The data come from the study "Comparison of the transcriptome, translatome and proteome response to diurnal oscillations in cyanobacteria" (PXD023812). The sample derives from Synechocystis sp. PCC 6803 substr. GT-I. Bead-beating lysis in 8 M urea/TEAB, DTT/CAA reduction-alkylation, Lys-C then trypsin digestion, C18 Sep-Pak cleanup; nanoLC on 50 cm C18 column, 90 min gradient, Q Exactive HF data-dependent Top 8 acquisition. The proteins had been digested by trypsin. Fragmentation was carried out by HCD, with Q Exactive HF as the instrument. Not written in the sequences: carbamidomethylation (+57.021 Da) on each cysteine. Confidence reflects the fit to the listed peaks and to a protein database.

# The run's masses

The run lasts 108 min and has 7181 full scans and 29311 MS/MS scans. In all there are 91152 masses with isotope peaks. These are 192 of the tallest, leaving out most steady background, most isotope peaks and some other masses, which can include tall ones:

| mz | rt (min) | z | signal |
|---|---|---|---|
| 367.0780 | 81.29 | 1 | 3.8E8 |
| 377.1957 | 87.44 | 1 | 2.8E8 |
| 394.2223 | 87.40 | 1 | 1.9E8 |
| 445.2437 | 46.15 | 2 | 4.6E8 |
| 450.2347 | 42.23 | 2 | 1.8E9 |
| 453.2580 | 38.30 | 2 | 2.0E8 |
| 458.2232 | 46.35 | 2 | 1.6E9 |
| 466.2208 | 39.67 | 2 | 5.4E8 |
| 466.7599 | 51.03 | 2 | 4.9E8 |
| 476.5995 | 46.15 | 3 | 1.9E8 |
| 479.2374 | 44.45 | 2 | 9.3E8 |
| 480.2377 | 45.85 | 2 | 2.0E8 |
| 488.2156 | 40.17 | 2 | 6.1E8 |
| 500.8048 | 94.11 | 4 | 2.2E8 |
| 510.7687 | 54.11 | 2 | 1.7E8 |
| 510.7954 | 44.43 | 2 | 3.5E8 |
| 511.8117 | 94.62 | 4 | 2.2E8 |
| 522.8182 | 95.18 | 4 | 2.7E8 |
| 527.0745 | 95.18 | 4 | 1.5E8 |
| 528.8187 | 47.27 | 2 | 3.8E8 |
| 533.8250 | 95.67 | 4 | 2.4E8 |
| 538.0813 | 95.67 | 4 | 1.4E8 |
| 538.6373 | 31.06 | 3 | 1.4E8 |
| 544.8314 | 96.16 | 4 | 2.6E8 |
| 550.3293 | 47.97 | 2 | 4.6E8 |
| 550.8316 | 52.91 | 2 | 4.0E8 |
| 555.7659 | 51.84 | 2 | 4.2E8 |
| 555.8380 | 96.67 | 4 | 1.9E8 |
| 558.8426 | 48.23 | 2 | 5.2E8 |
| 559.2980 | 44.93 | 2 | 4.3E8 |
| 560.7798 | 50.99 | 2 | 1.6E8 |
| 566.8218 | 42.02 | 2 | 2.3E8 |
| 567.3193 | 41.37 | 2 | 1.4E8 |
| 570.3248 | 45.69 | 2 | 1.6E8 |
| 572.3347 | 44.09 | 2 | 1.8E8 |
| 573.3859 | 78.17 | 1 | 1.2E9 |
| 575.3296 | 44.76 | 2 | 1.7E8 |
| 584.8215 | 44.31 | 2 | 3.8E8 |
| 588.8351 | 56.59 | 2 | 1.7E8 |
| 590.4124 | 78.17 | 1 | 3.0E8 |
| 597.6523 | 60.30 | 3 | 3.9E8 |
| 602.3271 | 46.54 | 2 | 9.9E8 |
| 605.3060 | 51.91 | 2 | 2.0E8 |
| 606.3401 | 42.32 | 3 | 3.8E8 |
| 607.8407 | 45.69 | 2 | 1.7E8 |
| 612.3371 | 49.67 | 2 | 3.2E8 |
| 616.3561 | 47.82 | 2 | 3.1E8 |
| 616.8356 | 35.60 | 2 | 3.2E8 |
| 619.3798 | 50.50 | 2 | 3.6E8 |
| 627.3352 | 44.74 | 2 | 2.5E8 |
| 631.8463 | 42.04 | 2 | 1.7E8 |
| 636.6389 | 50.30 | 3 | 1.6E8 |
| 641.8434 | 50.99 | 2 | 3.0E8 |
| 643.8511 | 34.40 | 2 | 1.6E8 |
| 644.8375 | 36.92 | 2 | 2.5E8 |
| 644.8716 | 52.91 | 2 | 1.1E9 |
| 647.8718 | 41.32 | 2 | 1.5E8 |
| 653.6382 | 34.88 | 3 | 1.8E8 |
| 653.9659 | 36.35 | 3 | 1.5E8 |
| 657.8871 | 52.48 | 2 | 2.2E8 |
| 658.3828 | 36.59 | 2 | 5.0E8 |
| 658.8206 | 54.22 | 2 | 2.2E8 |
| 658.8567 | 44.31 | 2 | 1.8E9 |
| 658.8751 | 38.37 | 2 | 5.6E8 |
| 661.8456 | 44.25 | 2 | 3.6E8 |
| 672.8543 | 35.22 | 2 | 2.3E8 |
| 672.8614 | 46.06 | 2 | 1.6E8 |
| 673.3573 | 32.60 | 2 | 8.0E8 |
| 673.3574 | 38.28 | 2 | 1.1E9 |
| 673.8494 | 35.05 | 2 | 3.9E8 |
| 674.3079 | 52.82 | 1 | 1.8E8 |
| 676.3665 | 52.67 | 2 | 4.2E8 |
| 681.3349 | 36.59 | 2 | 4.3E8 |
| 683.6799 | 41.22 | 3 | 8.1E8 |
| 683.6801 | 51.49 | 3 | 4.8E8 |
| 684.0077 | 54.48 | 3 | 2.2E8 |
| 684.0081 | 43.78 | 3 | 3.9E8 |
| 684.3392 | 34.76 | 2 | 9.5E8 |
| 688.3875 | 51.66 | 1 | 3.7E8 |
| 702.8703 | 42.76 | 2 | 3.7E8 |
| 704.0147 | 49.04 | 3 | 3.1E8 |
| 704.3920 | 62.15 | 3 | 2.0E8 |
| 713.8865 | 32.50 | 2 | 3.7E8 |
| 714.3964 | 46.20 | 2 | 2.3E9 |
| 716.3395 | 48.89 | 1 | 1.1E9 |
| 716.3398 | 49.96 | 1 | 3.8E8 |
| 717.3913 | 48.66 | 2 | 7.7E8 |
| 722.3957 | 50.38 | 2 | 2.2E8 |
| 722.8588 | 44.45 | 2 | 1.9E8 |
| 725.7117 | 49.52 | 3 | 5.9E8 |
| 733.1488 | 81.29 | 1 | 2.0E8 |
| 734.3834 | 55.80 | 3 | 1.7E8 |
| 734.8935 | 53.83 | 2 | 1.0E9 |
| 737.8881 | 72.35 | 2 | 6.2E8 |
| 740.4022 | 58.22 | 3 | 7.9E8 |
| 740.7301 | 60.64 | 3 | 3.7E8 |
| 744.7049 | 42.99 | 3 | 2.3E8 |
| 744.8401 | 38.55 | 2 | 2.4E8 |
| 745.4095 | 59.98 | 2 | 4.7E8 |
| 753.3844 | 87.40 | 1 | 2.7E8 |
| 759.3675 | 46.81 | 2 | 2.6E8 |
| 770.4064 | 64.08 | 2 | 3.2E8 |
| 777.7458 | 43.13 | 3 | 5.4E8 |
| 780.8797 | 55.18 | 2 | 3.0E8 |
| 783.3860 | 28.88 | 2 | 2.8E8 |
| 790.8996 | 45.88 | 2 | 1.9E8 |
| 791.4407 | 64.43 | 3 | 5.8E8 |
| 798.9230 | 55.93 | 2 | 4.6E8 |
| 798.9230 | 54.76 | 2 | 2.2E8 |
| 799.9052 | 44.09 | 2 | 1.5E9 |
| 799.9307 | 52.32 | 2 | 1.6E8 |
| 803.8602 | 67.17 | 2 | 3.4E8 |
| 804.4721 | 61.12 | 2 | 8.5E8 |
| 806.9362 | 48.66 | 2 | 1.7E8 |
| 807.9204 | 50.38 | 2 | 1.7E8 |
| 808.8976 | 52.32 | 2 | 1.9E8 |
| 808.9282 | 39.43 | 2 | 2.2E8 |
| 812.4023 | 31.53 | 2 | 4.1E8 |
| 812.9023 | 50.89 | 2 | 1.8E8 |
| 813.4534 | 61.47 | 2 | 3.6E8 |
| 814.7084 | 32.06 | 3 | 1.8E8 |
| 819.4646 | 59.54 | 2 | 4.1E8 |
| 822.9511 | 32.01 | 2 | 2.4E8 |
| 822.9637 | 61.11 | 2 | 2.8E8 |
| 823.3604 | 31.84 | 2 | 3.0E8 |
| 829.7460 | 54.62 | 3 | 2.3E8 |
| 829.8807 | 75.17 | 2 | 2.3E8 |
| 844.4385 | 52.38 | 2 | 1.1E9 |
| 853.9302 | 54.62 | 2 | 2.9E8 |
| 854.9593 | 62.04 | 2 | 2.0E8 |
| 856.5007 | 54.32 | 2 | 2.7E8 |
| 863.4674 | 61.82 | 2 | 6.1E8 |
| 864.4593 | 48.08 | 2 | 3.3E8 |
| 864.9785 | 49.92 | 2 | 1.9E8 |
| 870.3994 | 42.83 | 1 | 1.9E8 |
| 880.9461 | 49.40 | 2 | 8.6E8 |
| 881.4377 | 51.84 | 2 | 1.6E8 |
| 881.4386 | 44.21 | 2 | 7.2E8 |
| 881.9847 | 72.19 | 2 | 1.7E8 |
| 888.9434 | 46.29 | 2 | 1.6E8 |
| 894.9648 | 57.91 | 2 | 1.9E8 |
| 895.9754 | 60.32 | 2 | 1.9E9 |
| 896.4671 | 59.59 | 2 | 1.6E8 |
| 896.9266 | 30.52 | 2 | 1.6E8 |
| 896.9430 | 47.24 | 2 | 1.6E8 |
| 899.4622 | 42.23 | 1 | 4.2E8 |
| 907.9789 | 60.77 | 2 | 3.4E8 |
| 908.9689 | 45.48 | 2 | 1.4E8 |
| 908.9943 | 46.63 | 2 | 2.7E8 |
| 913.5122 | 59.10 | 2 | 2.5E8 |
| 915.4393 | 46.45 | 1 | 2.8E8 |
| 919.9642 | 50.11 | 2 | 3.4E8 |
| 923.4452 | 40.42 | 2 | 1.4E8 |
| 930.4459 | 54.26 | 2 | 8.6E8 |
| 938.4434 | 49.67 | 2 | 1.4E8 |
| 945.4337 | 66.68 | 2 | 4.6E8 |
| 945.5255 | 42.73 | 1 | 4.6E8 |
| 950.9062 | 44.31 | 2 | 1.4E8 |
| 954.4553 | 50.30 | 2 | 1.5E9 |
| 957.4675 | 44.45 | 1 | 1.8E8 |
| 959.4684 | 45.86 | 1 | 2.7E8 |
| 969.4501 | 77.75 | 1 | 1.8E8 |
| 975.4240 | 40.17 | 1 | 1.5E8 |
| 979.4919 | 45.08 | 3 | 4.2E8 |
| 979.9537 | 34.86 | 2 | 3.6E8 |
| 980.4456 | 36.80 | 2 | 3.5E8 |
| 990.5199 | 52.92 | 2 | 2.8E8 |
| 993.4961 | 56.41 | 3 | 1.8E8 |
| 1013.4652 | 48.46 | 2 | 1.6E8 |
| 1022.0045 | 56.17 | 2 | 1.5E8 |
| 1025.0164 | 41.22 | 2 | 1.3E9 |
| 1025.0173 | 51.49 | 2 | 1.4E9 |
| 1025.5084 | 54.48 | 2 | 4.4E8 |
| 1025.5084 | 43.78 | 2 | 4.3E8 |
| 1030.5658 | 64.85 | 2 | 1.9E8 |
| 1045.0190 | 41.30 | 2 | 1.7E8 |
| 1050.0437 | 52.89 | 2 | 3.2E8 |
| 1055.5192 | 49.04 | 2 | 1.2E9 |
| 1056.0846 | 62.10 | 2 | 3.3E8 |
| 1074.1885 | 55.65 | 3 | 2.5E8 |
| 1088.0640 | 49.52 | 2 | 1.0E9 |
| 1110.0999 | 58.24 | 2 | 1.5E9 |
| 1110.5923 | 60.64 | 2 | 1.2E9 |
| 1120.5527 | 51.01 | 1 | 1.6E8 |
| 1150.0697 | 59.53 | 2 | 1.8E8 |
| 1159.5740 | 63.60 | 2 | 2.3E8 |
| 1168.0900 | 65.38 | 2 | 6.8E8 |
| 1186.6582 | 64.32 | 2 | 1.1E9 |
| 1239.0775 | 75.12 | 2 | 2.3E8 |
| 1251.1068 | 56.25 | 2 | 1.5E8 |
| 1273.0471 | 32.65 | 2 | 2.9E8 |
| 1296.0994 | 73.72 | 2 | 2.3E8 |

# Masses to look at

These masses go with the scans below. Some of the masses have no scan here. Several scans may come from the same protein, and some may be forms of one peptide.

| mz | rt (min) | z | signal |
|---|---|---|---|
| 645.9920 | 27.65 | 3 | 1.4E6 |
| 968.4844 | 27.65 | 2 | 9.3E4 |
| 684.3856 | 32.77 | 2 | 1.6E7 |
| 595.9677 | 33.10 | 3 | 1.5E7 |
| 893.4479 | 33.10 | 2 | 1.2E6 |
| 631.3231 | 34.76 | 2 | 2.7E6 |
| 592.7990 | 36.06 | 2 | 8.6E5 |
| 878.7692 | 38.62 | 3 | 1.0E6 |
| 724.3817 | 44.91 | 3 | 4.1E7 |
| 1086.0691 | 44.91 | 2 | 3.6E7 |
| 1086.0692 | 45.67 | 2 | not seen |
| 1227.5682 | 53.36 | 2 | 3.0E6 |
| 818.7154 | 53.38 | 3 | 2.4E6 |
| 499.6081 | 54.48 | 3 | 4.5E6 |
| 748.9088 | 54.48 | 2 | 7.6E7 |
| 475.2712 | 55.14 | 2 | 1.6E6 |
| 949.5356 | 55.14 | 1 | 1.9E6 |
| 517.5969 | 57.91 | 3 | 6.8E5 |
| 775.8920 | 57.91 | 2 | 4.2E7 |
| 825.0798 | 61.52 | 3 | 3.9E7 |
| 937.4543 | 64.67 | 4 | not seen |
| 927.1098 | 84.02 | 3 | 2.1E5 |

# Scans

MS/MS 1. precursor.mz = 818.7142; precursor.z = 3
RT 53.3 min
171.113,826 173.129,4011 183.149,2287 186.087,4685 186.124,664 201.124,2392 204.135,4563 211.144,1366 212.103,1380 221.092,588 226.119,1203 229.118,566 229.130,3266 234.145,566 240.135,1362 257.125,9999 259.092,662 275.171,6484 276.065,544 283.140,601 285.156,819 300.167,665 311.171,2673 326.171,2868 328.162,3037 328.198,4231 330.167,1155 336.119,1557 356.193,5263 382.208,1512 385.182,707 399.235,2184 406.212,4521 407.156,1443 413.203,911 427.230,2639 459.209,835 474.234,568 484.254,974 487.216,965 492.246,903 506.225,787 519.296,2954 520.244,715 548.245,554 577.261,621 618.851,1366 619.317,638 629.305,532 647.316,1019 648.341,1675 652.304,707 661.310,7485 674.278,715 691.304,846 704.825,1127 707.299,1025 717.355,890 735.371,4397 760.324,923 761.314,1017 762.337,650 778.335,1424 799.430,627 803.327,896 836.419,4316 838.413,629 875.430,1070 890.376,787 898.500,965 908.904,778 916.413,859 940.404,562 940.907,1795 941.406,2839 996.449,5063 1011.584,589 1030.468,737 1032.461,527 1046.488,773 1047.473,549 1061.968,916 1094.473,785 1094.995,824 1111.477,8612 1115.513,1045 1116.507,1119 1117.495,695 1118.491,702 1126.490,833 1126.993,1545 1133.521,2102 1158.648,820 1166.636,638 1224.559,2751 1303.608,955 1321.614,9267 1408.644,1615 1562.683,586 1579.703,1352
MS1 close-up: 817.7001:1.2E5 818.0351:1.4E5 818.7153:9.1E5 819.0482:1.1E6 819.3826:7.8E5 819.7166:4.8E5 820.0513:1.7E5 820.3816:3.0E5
Fragment annotation:
204.135 y2+ +GK
275.171 y3+ +A
406.212 y4+ +M
519.296 y5+ +L
648.341 y6+ +E
735.371 y7+ +S
836.419 y8+ +T
996.449 y9+ +C
1111.477 y10+ +D
1224.559 y11+ +L
1321.614 y12+ +P
661.310 y12++
1408.644 y13+ +S
704.825 y13++
1579.703 y15+ +GN
186.087 b3+ +GGA
257.125 b4+ +A
356.193 b5+ +V
427.230 b6+ +A
484.254 b7+ +G
647.316 b8+ +Y
762.337 b9+ +D
875.430 b10+ +L
1046.488 b12+ +GN
1133.521 b13+ +S
186.124 y2-H2O+
717.355 y7-H2O+
1303.608 y12-H2O+
652.304 y12-H2O++
1562.683 y15-NH3+
629.305 b8-H2O+
1115.513 b13-H2O+
1116.507 b13-NH3+
229.130 a4+
328.198 a5+
399.235 a6+
619.317 a8+
171.113 int. AV
183.149 int. PL-CO
201.124 int. DL-CO
211.144 int. PL
221.092 int. GY
229.118 int. DL
276.065 int. DC
285.156 int. LGN
326.171 int. PLD
330.167 int. SEL
336.119 int. GYD
407.156 int. AGYD
413.203 int. SPLD
674.278 int. PLDCTS
Match: GGAAVAGYDLGNSPLDCTSELMAGK
ID confidence: 99%
Other candidates: none found
Protein: Probable 2-phosphosulfolactate phosphatase (comB, P73849)

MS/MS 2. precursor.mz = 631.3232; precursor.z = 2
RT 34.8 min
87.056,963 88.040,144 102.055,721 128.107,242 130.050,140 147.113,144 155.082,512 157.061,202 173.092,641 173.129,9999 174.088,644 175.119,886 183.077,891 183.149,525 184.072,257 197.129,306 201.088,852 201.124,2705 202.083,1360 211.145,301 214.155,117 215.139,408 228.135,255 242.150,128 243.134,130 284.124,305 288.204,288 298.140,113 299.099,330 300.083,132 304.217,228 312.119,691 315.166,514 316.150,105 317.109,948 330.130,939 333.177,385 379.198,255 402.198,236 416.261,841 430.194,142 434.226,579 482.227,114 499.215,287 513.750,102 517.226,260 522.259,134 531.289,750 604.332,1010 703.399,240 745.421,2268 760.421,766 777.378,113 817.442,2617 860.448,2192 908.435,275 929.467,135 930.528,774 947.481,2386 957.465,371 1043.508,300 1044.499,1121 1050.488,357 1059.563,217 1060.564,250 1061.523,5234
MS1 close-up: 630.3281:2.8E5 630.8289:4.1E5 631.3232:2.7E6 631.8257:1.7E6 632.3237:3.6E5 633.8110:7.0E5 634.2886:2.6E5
Fragment annotation:
175.119 y1+ +R
288.204 y2+ +I
416.261 y3+ +Q
531.289 y4+ +N[+0.9840]
745.421 y6+ +IT
860.448 y7+ +D
947.481 y8+ +S
1061.523 y9+ +N
201.124 b2+ +SI
315.166 b3+ +N
402.198 b4+ +S
517.226 b5+ +D
929.467 y8-H2O+
1043.508 y9-H2O+
1044.499 y9-NH3+
522.259 y9-H2O++
298.140 b3-NH3+
499.215 b5-H2O+
173.129 a2+
174.088 int. NS-CO
184.072 int. NS-H2O
197.129 int. IT-H2O
202.083 int. NS
214.155 int. QI-CO
215.139 int. IT
228.135 int. IN
242.150 int. QI
299.099 int. NSD-H2O
316.150 int. SDI
317.109 int. NSD
430.194 int. INSD
87.056 imm N
88.040 imm D
Match: SINSDITN[+0.9840]QIR
ID confidence: 98%
Other candidates: none found
Protein: Carboxysome assembly protein CcmM (ccmM, P72758)

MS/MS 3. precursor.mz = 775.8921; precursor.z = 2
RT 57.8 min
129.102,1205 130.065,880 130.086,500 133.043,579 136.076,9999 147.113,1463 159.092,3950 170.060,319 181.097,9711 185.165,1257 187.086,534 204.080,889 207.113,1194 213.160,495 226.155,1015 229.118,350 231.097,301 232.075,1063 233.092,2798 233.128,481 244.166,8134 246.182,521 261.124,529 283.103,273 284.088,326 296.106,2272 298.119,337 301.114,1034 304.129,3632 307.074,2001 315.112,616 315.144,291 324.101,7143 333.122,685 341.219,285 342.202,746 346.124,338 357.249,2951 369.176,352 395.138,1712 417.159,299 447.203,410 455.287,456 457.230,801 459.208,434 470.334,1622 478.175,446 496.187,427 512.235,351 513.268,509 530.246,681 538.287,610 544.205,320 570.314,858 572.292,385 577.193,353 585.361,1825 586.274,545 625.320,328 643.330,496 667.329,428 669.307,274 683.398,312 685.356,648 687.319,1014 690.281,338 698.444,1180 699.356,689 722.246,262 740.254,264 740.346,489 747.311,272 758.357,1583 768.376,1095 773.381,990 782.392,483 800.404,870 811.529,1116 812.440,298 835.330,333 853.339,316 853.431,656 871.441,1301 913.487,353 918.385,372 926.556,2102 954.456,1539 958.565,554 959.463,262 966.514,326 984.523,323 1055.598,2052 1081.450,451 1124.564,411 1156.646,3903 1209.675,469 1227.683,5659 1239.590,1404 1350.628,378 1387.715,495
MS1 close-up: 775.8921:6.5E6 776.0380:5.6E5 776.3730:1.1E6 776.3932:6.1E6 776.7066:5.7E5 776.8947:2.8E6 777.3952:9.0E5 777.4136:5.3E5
Fragment annotation:
147.113 y1+ +K
244.166 y2+ +P
357.249 y3+ +L
470.334 y4+ +I
585.361 y5+ +D
698.444 y6+ +I
811.529 y7+ +L
926.556 y8+ +D
1055.598 y9+ +E
1156.646 y10+ +T
1227.683 y11+ +A
1387.715 y12+ +C
324.101 b2+ +YC
395.138 b3+ +A
496.187 b4+ +T
740.254 b6+ +ED
853.339 b7+ +L
1081.450 b9+ +ID
129.102 y1-H2O+
130.086 y1-NH3+
226.155 y2-H2O+
570.314 y10-NH3++
1209.675 y11-H2O+
685.356 y12-H2O++
478.175 b4-H2O+
722.246 b6-H2O+
835.330 b7-H2O+
296.106 a2+
204.080 int. CA-CO
229.118 int. DL
231.097 int. TE
232.075 int. CA
315.112 int. CAT-H2O
333.122 int. CAT
342.202 int. DLI
346.124 int. TED
417.159 int. ATED
455.287 int. LIDI
457.230 int. DLID
459.208 int. TEDL
133.043 imm C(cam)
136.076 imm Y
Match: YCATEDLIDILPK
ID confidence: 99%
Other candidates: none found
Protein: Probable 2-phosphosulfolactate phosphatase (comB, P73849)

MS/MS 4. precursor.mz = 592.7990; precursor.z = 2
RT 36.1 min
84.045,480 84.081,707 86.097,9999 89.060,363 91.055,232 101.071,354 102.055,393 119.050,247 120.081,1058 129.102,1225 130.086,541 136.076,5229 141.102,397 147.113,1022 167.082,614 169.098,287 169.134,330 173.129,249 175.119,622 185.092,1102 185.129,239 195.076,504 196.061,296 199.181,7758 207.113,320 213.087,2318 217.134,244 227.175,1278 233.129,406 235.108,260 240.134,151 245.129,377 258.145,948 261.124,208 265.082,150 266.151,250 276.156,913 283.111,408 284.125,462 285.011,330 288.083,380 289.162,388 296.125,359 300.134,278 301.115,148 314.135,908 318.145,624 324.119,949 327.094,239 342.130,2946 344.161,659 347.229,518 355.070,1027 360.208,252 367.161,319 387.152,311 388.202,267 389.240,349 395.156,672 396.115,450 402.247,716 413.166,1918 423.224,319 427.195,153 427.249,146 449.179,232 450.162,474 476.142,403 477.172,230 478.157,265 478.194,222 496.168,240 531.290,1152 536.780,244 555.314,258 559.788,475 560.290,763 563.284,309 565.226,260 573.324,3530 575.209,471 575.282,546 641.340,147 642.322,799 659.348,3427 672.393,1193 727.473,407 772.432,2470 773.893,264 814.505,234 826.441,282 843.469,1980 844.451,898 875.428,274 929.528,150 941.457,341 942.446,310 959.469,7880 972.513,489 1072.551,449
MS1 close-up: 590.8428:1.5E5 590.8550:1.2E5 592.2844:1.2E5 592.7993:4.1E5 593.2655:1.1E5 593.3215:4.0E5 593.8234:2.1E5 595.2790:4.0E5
Fragment annotation:
175.119 y1+ +R
289.162 y2+ +N
402.247 y3+ +L
531.290 y4+ +E
659.348 y5+ +Q
772.432 y6+ +L
843.469 y7+ +A
972.513 y8+ +E
213.087 b2+ +[+26.0157]-EG
342.130 b3+ +E
413.166 b4+ +A
641.340 y5-H2O+
642.322 y5-NH3+
826.441 y7-NH3+
195.076 b2-H2O+
324.119 b3-H2O+
395.156 b4-H2O+
185.092 a2+
314.135 a3+
84.045 imm E-H2O
86.097 imm L/I
101.071 imm Q
102.055 imm E
Match: [+26.0157]-EGEALQELNR
ID confidence: 75%
Other candidates: something unlisted (25%)
Protein: Carboxysome assembly protein CcmM (ccmM, P72758), if the peptide is right

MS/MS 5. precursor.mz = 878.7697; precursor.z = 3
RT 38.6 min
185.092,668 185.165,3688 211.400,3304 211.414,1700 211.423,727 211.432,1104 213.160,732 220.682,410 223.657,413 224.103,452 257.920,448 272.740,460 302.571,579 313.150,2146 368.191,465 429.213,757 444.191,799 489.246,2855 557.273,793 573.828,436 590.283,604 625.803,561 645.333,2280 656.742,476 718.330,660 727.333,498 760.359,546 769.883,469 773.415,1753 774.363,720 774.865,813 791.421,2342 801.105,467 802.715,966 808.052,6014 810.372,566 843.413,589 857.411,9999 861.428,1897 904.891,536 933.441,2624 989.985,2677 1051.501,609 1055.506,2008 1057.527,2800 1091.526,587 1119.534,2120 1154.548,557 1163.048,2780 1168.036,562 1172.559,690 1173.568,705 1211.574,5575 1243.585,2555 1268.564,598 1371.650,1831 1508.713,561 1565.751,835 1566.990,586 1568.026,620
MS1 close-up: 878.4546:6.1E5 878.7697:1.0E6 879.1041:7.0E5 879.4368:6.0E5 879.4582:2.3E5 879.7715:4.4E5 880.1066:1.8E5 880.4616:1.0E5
Fragment annotation:
645.333 y6+
760.359 y7+ +D
857.411 y8+ +P
429.213 y8++
1057.527 y10+ +SL
1172.559 y11+ +D
1243.585 y12+ +A
1371.650 y13+ +Q
1508.713 y14+ +H
933.441 y17++ +TQQ
989.985 y18++ +I
1055.506 y19++ +M
1119.534 y21++ +GA
1163.048 y22++ +S
1211.574 y23++ +P
808.052 y23+++
213.160 b2+ +LV
1154.548 y11-H2O+
810.372 y15-NH3++
185.165 a2+
185.092 int. PS
313.150 int. PSGA
444.191 int. PSGAM
557.273 int. PSGAMI
1173.568 y11+ isotope
Match: LVPSGAMITQQHQADSLPDVQAGDR
ID confidence: 99%
Other candidates: none found
Protein: Carboxysome assembly protein CcmM (ccmM, P72758)

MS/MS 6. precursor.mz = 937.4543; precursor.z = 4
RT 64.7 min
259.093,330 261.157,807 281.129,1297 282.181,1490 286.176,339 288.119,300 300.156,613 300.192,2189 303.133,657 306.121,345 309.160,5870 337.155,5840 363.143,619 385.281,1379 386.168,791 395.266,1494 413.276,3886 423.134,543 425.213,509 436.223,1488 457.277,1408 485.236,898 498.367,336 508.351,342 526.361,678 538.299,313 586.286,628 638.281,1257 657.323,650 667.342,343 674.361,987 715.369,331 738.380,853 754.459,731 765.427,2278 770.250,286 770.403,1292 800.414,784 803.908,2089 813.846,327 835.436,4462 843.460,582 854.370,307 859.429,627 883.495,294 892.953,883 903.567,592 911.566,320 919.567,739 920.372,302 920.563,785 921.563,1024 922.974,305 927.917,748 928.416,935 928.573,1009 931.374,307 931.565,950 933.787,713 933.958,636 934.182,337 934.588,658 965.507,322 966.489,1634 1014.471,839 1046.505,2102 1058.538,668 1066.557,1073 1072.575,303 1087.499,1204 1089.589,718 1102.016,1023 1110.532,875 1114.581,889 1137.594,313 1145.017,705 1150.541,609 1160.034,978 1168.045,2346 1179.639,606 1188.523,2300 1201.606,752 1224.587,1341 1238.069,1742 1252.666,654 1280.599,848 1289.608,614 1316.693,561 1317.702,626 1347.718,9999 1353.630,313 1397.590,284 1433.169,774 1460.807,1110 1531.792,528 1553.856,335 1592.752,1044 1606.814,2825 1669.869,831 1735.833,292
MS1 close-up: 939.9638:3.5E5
Fragment annotation:
425.213 y3+ +YSR
538.299 y4+ +I
667.342 y5+ +E
738.380 y6+ +A
965.507 y8+ +NL
1066.557 y9+ +T
1179.639 y10+ +L
1316.693 y11+ +H
1669.869 y14+ +PQQ
835.436 y14++
892.953 y15++ +D
966.489 y16++ +F
1046.505 y17++ +C
1110.532 y18++ +Q
1168.045 y19++ +D
1224.587 y20++ +I
1353.630 y22++ +EE
386.168 b4+
485.236 b5+ +V
586.286 b6+ +T
657.323 b7+ +A
770.403 b8+ +L
883.495 b9+ +L
1102.016 y18-NH3++
1280.599 y21-NH3++
286.176 int. TAL
288.119 int. SAE
423.134 int. CFD
1317.702 y11+ isotope
Match: ADAQVTALLSAEEIDQCFDPQQHLTNLAEIYSR
ID confidence: 99%
Other candidates: none found
Protein: Adenylosuccinate lyase (purB, P74384)
Probable second peptide in the scan: LSVIIPIYNEIQTIEK (2+), giving b3+ 300.192, b4+ 413.276, b5+ 526.361, y11+ 1347.718, y12+ 1460.807

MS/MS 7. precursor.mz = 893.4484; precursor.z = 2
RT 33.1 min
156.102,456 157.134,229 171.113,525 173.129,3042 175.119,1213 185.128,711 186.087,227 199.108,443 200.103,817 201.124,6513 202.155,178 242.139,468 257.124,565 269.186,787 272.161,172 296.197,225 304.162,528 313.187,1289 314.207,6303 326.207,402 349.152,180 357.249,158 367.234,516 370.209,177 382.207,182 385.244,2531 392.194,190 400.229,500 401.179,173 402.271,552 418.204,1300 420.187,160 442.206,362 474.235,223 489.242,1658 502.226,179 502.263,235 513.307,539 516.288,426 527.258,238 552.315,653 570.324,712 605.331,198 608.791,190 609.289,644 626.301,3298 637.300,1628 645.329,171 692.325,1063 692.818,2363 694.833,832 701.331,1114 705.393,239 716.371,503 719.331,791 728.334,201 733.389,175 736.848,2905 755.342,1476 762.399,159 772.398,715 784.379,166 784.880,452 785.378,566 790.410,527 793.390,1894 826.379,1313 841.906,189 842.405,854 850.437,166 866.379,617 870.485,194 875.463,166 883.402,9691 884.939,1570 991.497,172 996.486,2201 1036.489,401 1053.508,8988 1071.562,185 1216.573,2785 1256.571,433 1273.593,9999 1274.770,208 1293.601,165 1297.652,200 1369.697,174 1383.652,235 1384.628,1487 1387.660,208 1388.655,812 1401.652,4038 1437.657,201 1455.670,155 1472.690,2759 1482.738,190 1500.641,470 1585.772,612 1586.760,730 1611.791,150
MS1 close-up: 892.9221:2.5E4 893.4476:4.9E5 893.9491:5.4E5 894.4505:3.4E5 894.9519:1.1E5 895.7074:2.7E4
Fragment annotation:
175.119 y1+ +R
304.162 y2+ +E
418.204 y3+ +N
489.242 y4+ +A
626.301 y5+ +H
755.342 y6+ +E
826.379 y7+ +A
883.402 y8+ +G
442.206 y8++
996.486 y9+ +I
1053.508 y10+ +G
527.258 y10++
1216.573 y11+ +Y
608.791 y11++
1273.593 y12+ +G
637.300 y12++
1401.652 y13+ +Q
701.331 y13++
1472.690 y14+ +A
736.848 y14++
1585.772 y15+ +L
793.390 y15++
201.124 b2+ +SL
314.207 b3+ +L
385.244 b4+ +A
513.307 b5+ +Q
570.324 b6+ +G
733.389 b7+ +Y
790.410 b8+ +G
1297.652 b13+
1482.738 b15+ +AN
1611.791 b16+ +E
401.179 y3-NH3+
866.379 y8-NH3+
1036.489 y10-NH3+
1256.571 y12-NH3+
1383.652 y13-H2O+
1384.628 y13-NH3+
692.325 y13-H2O++
692.818 y13-NH3++
1455.670 y14-NH3+
728.334 y14-NH3++
784.379 y15-H2O++
784.880 y15-NH3++
296.197 b3-H2O+
367.234 b4-H2O+
552.315 b6-H2O+
772.398 b8-H2O+
173.129 a2+
357.249 a4+
705.393 a7+
884.939 p-NH3++
157.134 int. LA-CO
171.113 int. GI
185.128 int. LA
186.087 int. QG
200.103 int. AQ
257.124 int. AQG
313.187 int. LAQ
349.152 int. QGY
370.209 int. LAQG
420.187 int. AQGY
785.378 y15-NH3++ isotope
Match: SLLAQGYGIGAEHANER
ID confidence: 99%
Other candidates: none found
Protein: Carboxysome assembly protein CcmM (ccmM, P72758)

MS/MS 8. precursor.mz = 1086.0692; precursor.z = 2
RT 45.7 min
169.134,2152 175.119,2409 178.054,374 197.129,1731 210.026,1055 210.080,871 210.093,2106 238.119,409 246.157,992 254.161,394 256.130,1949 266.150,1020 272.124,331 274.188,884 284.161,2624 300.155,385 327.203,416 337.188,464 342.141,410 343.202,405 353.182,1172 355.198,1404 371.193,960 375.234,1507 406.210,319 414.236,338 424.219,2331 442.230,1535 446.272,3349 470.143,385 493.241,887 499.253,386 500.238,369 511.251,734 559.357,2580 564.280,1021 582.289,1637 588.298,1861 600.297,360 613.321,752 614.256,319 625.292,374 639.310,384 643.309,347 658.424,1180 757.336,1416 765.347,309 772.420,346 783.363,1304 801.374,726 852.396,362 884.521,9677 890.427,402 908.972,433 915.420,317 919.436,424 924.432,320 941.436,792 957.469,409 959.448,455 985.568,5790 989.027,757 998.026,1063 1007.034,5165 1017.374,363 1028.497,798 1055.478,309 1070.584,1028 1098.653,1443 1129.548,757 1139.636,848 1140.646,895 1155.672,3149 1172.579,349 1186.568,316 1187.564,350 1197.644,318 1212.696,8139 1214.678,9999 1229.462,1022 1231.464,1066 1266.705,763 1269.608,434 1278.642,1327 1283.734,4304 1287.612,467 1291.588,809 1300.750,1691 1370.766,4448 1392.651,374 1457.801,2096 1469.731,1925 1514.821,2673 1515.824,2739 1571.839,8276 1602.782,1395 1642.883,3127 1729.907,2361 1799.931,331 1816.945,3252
Fragment annotation:
175.119 y1+ +R
274.188 y2+ +V
375.234 y3+ +T
446.272 y4+ +A
559.357 y5+ +I
658.424 y6+ +V
884.521 y8+ +PE
985.568 y9+ +T
1098.653 y10+ +L
1155.672 y11+ +G
1212.696 y12+ +G
1283.734 y13+ +A
1370.766 y14+ +S
1457.801 y15+ +S
1514.821 y16+ +G
1571.839 y17+ +G
1642.883 y18+ +A
1729.907 y19+ +S
1816.945 y20+ +S
908.972 y20++
1007.034 y22++ +PV
256.130 b3+ +SAP
355.198 b4+ +V
442.230 b5+ +S
600.297 b7+ +SA
801.374 b10+ +GGS
959.448 b12+ +SA
1186.568 b15+ +GGL
1287.612 b16+ +T
1266.705 y13-NH3+
998.026 y22-H2O++
238.119 b3-H2O+
337.188 b4-H2O+
424.219 b5-H2O+
511.251 b6-H2O+
582.289 b7-H2O+
639.310 b8-H2O+
783.363 b10-H2O+
941.436 b12-H2O+
1055.478 b14-H2O+
1269.608 b16-H2O+
327.203 a4+
414.236 a5+
169.134 int. PV-CO
197.129 int. PV
266.150 int. PVS-H2O
284.161 int. PVS
371.193 int. PVSS
499.253 int. PVSSAG
1187.564 b15+ isotope
1515.824 y16+ isotope
Match: SAPVSSAGGSSAGGLTPEVIATVR
ID confidence: 99%
Other candidates: none found
Protein: Carboxysome assembly protein CcmM (ccmM, P72758)

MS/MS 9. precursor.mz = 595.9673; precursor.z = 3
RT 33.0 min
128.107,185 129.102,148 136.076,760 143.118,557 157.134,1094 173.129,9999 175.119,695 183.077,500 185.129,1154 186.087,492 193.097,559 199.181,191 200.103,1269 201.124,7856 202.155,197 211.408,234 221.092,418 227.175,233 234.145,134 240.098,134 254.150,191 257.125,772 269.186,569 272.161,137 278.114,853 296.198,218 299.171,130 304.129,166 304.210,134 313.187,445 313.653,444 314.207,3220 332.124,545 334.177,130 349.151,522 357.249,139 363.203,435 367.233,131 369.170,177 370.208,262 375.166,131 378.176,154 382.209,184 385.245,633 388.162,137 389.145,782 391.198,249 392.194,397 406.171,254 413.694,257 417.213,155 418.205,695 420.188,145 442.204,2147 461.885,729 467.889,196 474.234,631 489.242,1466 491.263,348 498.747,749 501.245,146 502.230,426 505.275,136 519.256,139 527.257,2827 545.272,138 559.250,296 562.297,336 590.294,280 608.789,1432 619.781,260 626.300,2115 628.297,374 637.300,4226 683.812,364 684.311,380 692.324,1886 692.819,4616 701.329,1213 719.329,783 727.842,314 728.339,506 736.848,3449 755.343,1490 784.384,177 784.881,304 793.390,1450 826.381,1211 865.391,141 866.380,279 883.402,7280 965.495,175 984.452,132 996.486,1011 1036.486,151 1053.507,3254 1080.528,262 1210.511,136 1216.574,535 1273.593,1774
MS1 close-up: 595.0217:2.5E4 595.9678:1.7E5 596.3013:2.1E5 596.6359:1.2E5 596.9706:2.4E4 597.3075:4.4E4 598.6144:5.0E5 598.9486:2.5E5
The same neutral mass as scan 7, in a different charge state and at about the same time. The peaks in common include that scan's y10++, y11+, y11++, y12+, y12++, y13++, y14++ and y15++.
Fragment annotation:
175.119 y1+ +R
418.205 y3+ +NE
489.242 y4+ +A
626.300 y5+ +H
313.653 y5++
755.343 y6+ +E
378.176 y6++
826.381 y7+ +A
413.694 y7++
883.402 y8+ +G
442.204 y8++
996.486 y9+ +I
498.747 y9++
1053.507 y10+ +G
527.257 y10++
1216.574 y11+ +Y
608.789 y11++
1273.593 y12+ +G
637.300 y12++
701.329 y13++ +Q
736.848 y14++ +A
793.390 y15++ +L
201.124 b2+ +SL
314.207 b3+ +L
385.245 b4+ +A
369.170 y6-H2O++
865.391 y8-H2O+
866.380 y8-NH3+
1036.486 y10-NH3+
628.297 y12-H2O++
692.324 y13-H2O++
692.819 y13-NH3++
727.842 y14-H2O++
728.339 y14-NH3++
784.384 y15-H2O++
784.881 y15-NH3++
296.198 b3-H2O+
367.233 b4-H2O+
173.129 a2+
357.249 a4+
590.294 p-NH3+++
157.134 int. LA-CO
185.129 int. LA
186.087 int. QG
193.097 int. GY-CO
199.181 int. LL-CO
200.103 int. AQ
221.092 int. GY
227.175 int. LL
257.125 int. AQG
278.114 int. GYG
299.171 int. GIGA
313.187 int. LAQ
334.177 int. YGI
349.151 int. QGY
370.208 int. LAQG
391.198 int. GYGI
406.171 int. QGYG
420.188 int. AQGY
136.076 imm Y
Match: SLLAQGYGIGAEHANER
ID confidence: 99%
Other candidates: none found
Protein: Carboxysome assembly protein CcmM (ccmM, P72758)

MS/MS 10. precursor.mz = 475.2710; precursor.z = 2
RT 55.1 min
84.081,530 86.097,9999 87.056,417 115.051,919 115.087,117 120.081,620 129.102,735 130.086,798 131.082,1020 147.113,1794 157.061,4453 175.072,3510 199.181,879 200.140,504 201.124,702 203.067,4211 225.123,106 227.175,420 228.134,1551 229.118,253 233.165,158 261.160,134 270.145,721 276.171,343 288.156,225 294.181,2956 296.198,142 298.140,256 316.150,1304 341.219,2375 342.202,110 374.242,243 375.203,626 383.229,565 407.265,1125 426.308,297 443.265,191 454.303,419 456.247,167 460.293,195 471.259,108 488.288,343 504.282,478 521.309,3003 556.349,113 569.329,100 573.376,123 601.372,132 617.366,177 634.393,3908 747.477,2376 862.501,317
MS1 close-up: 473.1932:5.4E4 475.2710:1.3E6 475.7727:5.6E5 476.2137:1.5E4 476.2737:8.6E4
Fragment annotation:
147.113 y1+ +K
294.181 y2+ +F
407.265 y3+ +L
521.309 y4+ +N
261.160 y4++
634.393 y5+ +L
747.477 y6+ +L
374.242 y6++
862.501 y7+ +D
203.067 b2+ +SD
316.150 b3+ +L
129.102 y1-H2O+
130.086 y1-NH3+
276.171 y2-H2O+
504.282 y4-NH3+
617.366 y5-NH3+
298.140 b3-H2O+
175.072 a2+
288.156 a3+
199.181 int. LL-CO
200.140 int. LN-CO
201.124 int. DL-CO
227.175 int. LL
228.134 int. LN
229.118 int. DL
341.219 int. LLN
342.202 int. DLL
375.203 int. NLF
454.303 int. LLNL
456.247 int. DLLN
488.288 int. LNLF
84.081 imm K-NH3
86.097 imm L/I
87.056 imm N
120.081 imm F
Match: SDLLNLFK
ID confidence: 99%
Other candidates: none found
Protein: Probable 2-phosphosulfolactate phosphatase (comB, P73849)

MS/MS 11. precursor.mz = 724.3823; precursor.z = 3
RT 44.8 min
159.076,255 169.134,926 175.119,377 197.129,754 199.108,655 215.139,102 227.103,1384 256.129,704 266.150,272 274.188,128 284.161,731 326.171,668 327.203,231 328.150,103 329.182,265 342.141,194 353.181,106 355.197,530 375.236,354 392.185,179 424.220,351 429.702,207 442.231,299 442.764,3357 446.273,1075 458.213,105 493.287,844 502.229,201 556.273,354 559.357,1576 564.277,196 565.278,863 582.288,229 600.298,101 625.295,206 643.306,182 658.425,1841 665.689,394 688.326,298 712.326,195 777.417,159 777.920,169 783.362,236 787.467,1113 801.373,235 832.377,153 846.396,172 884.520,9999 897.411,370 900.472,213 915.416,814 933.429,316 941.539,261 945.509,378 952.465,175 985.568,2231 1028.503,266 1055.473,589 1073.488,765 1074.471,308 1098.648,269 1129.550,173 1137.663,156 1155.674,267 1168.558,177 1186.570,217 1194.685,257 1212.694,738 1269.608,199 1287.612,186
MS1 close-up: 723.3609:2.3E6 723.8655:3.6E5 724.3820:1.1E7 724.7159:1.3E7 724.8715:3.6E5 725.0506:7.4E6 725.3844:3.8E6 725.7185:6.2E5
The same neutral mass as scan 8, at another charge. The peaks in common include that scan's y4+, y5+, y6+, y8+, y9+, y10+, y11+ and y12+.
Fragment annotation:
175.119 y1+ +R
274.188 y2+ +V
375.236 y3+ +T
446.273 y4+ +A
559.357 y5+ +I
658.425 y6+ +V
787.467 y7+ +E
884.520 y8+ +P
442.764 y8++
985.568 y9+ +T
493.287 y9++
1098.648 y10+ +L
1155.674 y11+ +G
1212.694 y12+ +G
159.076 b2+ +SA
256.129 b3+ +P
355.197 b4+ +V
442.231 b5+ +S
600.298 b7+ +SA
801.373 b10+ +GGS
1073.488 b14+
1186.570 b15+ +L
1287.612 b16+ +T
1137.663 y11-H2O+
1194.685 y12-H2O+
777.417 y17-H2O++
424.220 b5-H2O+
582.288 b7-H2O+
783.362 b10-H2O+
1055.473 b14-H2O+
1168.558 b15-H2O+
1269.608 b16-H2O+
327.203 a4+
169.134 int. PV-CO
197.129 int. PV
199.108 int. TP
215.139 int. LT
227.103 int. PE
266.150 int. PVS-H2O
284.161 int. PVS
326.171 int. PEV
328.150 int. TPE
329.182 int. GGLT
777.920 y17-H2O++ isotope
Match: SAPVSSAGGSSAGGLTPEVIATVR
ID confidence: 99%
Other candidates: none found
Protein: Carboxysome assembly protein CcmM (ccmM, P72758)

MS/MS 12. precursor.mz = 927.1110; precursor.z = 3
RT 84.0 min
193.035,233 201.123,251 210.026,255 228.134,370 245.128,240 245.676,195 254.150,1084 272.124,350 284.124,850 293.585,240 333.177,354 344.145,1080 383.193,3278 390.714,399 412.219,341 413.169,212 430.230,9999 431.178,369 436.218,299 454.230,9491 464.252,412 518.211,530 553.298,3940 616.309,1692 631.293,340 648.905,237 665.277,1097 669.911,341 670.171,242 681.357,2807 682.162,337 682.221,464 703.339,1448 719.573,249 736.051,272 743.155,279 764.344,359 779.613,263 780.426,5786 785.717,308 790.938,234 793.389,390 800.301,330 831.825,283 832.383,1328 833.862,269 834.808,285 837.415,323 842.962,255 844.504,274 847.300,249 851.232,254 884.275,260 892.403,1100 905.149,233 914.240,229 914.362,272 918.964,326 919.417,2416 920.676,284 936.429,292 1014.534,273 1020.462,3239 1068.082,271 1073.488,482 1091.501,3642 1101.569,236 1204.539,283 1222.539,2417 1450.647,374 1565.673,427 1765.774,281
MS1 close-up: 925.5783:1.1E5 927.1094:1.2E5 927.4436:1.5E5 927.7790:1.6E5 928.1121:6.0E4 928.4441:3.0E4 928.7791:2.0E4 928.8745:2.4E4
Fragment annotation:
333.177 y3+ +GEK
430.230 y4+ +P
616.309 y5+ +W
703.339 y6+ +S
832.383 y7+ +E
919.417 y8+ +S
1020.462 y9+ +T
1091.501 y10+ +A
1222.539 y11+ +M
1450.647 y13+ +DL
1565.673 y14+ +D
254.150 b3+ +[+26.0157]-VGA
383.193 b4+ +E
454.230 b5+ +A
553.298 b6+ +V
681.357 b7+ +Q
780.426 b8+ +V
1014.534 b10+ +FS
412.219 y4-H2O+
1073.488 y10-H2O+
1204.539 y11-H2O+
436.218 b5-H2O+
201.123 int. SL
228.134 int. VQ
272.124 int. AEA
284.124 int. PGE
344.145 int. LDD
431.178 int. SLDD
Match: [+26.0157]-VGAEAVQVFSSLDDLMATSESWPGEK
ID confidence: 90%
Other candidates: none found
Protein: Probable 2-phosphosulfolactate phosphatase (comB, P73849)

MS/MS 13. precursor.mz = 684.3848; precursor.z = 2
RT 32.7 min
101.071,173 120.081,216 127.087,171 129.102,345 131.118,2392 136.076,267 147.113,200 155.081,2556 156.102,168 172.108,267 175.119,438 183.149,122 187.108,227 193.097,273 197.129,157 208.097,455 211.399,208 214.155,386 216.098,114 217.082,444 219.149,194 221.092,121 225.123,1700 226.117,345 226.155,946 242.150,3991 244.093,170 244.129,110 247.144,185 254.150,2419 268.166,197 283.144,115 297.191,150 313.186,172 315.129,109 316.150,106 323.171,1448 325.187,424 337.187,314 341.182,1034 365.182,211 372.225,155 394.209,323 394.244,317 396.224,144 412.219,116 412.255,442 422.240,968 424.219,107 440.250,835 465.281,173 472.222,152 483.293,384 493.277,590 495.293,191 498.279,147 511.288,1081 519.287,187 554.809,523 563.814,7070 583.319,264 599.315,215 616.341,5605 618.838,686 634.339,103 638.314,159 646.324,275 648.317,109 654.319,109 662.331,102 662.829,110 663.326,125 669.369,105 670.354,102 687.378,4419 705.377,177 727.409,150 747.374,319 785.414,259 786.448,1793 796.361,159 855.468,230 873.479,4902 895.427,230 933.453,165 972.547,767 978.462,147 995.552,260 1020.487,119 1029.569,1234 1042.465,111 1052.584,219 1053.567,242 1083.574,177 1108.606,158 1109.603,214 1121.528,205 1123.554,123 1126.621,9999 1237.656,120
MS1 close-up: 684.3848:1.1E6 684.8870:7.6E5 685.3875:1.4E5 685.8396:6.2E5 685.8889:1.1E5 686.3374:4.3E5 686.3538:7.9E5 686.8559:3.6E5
Fragment annotation:
175.119 y1+ +R
519.287 y5+
616.341 y6+ +P
687.378 y7+ +A
786.448 y8+ +V
873.479 y9+ +S
972.547 y10+ +V
1029.569 y11+ +G
1126.621 y12+ +P
563.814 y12++
242.150 b2+ +IQ
396.224 b4+ +PG
495.293 b5+ +V
599.315 y6-NH3+
669.369 y7-H2O+
670.354 y7-NH3+
855.468 y9-H2O+
1108.606 y12-H2O+
1109.603 y12-NH3+
554.809 y12-H2O++
1237.656 y13-NH3+
618.838 y13-H2O++
225.123 b2-NH3+
214.155 a2+
127.087 int. PG-CO
155.081 int. PG
187.108 int. VS
226.117 int. QP
244.129 int. GVS
254.150 int. PGV
268.166 int. VAP
325.187 int. VAPG
341.182 int. PGVS
440.250 int. PGVSV
511.288 int. PGVSVA
101.071 imm Q
Match: IQPGVSVAPGSSIR
ID confidence: 99%
Other candidates: none found
Protein: Carboxysome assembly protein CcmM (ccmM, P72758)
Probable second peptide in the scan: VFTSWTGGGAAASR (2+), giving b2+ 247.144, y8+ 646.324, y9+ 747.374, y10+ 933.453, y11+ 1020.487, y12+ 1121.528

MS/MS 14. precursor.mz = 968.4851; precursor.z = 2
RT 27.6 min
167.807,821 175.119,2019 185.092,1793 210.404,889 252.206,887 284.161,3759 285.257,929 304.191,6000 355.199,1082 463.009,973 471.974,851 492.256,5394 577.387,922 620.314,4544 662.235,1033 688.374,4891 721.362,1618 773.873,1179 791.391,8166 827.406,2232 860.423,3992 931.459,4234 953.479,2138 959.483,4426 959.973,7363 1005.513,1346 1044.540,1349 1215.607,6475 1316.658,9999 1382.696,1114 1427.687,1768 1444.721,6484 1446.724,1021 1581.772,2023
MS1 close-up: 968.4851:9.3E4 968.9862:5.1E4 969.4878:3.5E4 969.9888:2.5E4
Fragment annotation:
175.119 y1+ +R
688.374 y6+
860.423 y8+ +GD
931.459 y9+ +A
1044.540 y10+ +L
1215.607 y12+ +GN
1316.658 y13+ +T
1444.721 y14+ +Q
1581.772 y15+ +H
791.391 y15++
185.092 b2+ +[+26.0157]-SA
284.161 b3+ +V
355.199 b4+ +A
492.256 b5+ +H
620.314 b6+ +Q
721.362 b7+ +T
1005.513 b10+ +GNL
1427.687 y14-NH3+
959.483 p-H2O++
959.973 p-NH3++
Match: [+26.0157]-SAVAHQTGNLAGDSANQLR
ID confidence: 85%
Other candidates: something unlisted (15%)
Protein: Carboxysome assembly protein CcmM (ccmM, P72758)

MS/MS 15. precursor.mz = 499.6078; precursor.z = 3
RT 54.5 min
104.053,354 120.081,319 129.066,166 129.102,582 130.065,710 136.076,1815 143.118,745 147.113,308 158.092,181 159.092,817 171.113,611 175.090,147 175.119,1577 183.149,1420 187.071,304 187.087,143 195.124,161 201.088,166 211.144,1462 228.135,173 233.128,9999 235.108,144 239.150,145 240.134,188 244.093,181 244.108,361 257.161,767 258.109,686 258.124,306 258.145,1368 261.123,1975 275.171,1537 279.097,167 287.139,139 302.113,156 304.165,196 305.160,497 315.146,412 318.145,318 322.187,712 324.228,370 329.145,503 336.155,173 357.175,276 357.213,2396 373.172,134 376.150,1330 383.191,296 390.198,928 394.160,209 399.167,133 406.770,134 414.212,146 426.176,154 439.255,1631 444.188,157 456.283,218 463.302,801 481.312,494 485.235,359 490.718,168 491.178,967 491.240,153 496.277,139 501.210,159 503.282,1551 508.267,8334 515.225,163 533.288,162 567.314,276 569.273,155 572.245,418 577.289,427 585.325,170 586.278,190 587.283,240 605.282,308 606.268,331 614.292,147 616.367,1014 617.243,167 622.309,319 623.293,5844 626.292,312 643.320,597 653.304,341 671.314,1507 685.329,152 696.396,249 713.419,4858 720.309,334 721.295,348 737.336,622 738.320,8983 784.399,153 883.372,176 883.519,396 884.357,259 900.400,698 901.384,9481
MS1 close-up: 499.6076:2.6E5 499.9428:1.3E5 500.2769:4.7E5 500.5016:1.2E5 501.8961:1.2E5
Fragment annotation:
147.113 y1+ +K
275.171 y2+ +Q
390.198 y3+ +D
503.282 y4+ +I
616.367 y5+ +L
713.419 y6+ +P
357.213 y6++
883.519 y8+ +GL
171.113 b2+ +VA
228.135 b3+ +G
357.175 b4+ +E
614.292 b6+ +AW
671.314 b7+ +G
784.399 b8+ +L
129.102 y1-H2O+
257.161 y2-H2O+
258.145 y2-NH3+
373.172 y3-NH3+
187.087 y3-NH3++
696.396 y6-NH3+
653.304 b7-H2O+
143.118 a2+
643.320 a7+
258.109 int. AGE
315.146 int. AWG
324.228 int. LPL
329.145 int. AGEA
439.255 int. PLID
444.188 int. GEAW
567.314 int. PLIDQ
159.092 imm W
Match: VAGEAWGLPLIDQK
ID confidence: 99%
Other candidates: none found
Protein: Slr1853 protein (slr1853, P73604)

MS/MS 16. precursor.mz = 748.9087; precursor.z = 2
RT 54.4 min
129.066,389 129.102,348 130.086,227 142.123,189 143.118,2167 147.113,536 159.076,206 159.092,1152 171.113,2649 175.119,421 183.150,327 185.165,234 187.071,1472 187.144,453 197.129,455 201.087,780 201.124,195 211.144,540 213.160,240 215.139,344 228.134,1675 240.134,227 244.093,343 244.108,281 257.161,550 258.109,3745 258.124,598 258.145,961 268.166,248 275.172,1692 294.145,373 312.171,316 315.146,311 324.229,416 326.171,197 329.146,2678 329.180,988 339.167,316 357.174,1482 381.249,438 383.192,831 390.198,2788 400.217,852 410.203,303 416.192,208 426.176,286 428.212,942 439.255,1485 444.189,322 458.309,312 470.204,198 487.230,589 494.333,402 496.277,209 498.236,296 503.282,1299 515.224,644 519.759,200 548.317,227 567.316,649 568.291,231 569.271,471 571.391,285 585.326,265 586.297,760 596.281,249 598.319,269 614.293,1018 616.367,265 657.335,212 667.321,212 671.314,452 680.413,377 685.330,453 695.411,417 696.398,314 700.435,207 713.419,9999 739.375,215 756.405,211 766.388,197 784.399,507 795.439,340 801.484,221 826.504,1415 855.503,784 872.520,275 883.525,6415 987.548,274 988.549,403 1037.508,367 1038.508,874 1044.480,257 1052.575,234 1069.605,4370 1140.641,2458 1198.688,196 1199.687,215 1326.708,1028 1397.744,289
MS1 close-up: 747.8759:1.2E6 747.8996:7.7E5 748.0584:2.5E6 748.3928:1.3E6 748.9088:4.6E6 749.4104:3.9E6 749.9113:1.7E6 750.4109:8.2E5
The same neutral mass as scan 15, at another charge and at about the same time. Shared peaks include that scan's b8+, y1+, y2+, y3+, y4+, y5+, y6+ and y8+.
Fragment annotation:
147.113 y1+ +K
275.172 y2+ +Q
390.198 y3+ +D
503.282 y4+ +I
616.367 y5+ +L
713.419 y6+ +P
826.504 y7+ +L
883.525 y8+ +G
1069.605 y9+ +W
1140.641 y10+ +A
1326.708 y12+ +GE
1397.744 y13+ +A
171.113 b2+ +VA
228.134 b3+ +G
357.174 b4+ +E
428.212 b5+ +A
614.293 b6+ +W
671.314 b7+ +G
784.399 b8+ +L
129.102 y1-H2O+
130.086 y1-NH3+
257.161 y2-H2O+
258.145 y2-NH3+
695.411 y6-H2O+
696.398 y6-NH3+
1052.575 y9-NH3+
339.167 b4-H2O+
410.203 b5-H2O+
596.281 b6-H2O+
766.388 b8-H2O+
143.118 a2+
329.180 a4+
400.217 a5+
586.297 a6+
756.405 a8+
129.066 int. AG
159.076 int. GE-CO
183.150 int. LP-CO
187.071 int. GE
201.087 int. EA
211.144 int. LP
244.093 int. DQ
244.108 int. WG
258.109 int. AGE
258.124 int. AW
268.166 int. GLP
315.146 int. AWG
324.229 int. LPL
329.146 int. AGEA
381.249 int. GLPL
439.255 int. PLID
444.189 int. GEAW
567.316 int. PLIDQ
159.092 imm W
Match: VAGEAWGLPLIDQK
ID confidence: 99%
Other candidates: none found
Protein: Slr1853 protein (slr1853, P73604)

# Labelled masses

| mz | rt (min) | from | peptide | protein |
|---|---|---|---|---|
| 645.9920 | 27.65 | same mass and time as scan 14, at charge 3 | [+26.0157]-SAVAHQTGNLAGDSANQLR | ccmM |
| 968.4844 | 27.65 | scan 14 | [+26.0157]-SAVAHQTGNLAGDSANQLR | ccmM |
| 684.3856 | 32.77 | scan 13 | IQPGVSVAPGSSIR | ccmM |
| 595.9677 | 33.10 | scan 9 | SLLAQGYGIGAEHANER | ccmM |
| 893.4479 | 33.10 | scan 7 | SLLAQGYGIGAEHANER | ccmM |
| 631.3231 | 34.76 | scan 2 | SINSDITN[+0.9840]QIR | ccmM |
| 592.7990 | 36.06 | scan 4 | [+26.0157]-EGEALQELNR (uncertain) | ccmM, if the peptide is right |
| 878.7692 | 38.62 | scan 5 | LVPSGAMITQQHQADSLPDVQAGDR | ccmM |
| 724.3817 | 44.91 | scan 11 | SAPVSSAGGSSAGGLTPEVIATVR | ccmM |
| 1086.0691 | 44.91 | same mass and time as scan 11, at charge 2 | SAPVSSAGGSSAGGLTPEVIATVR | ccmM |
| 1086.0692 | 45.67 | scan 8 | SAPVSSAGGSSAGGLTPEVIATVR | ccmM |
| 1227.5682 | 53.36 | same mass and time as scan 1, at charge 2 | GGAAVAGYDLGNSPLDCTSELMAGK | comB |
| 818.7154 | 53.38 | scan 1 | GGAAVAGYDLGNSPLDCTSELMAGK | comB |
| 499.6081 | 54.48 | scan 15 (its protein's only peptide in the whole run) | VAGEAWGLPLIDQK | Slr1853 protein (P73604) (rests on one peptide) |
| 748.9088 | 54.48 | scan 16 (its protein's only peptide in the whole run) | VAGEAWGLPLIDQK | Slr1853 protein (P73604) (rests on one peptide) |
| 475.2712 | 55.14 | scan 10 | SDLLNLFK | comB |
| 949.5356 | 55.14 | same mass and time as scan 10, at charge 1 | SDLLNLFK | comB |
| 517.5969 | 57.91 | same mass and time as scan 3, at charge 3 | YCATEDLIDILPK | comB |
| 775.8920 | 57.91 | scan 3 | YCATEDLIDILPK | comB |
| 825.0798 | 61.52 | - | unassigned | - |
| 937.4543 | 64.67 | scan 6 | ADAQVTALLSAEEIDQCFDPQQHLTNLAEIYSR | purB |
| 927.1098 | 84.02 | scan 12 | [+26.0157]-VGAEAVQVFSSLDDLMATSESWPGEK | comB |

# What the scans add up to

- Scans 1, 3, 10 and 12: 4 peptides of Probable 2-phosphosulfolactate phosphatase (comB, P73849). These scans cover residues 39-64, 72-96, 193-200 and 219-231 of its 241 residues.
- Scans 2, 5, 7, 8, 9, 11, 13 and 14: 6 peptides of Carboxysome assembly protein CcmM (ccmM, P72758). These scans cover residues 57-70, 168-192, 242-269, 352-370 and 464-487 of its 687 residues. Scan 4 may belong here too.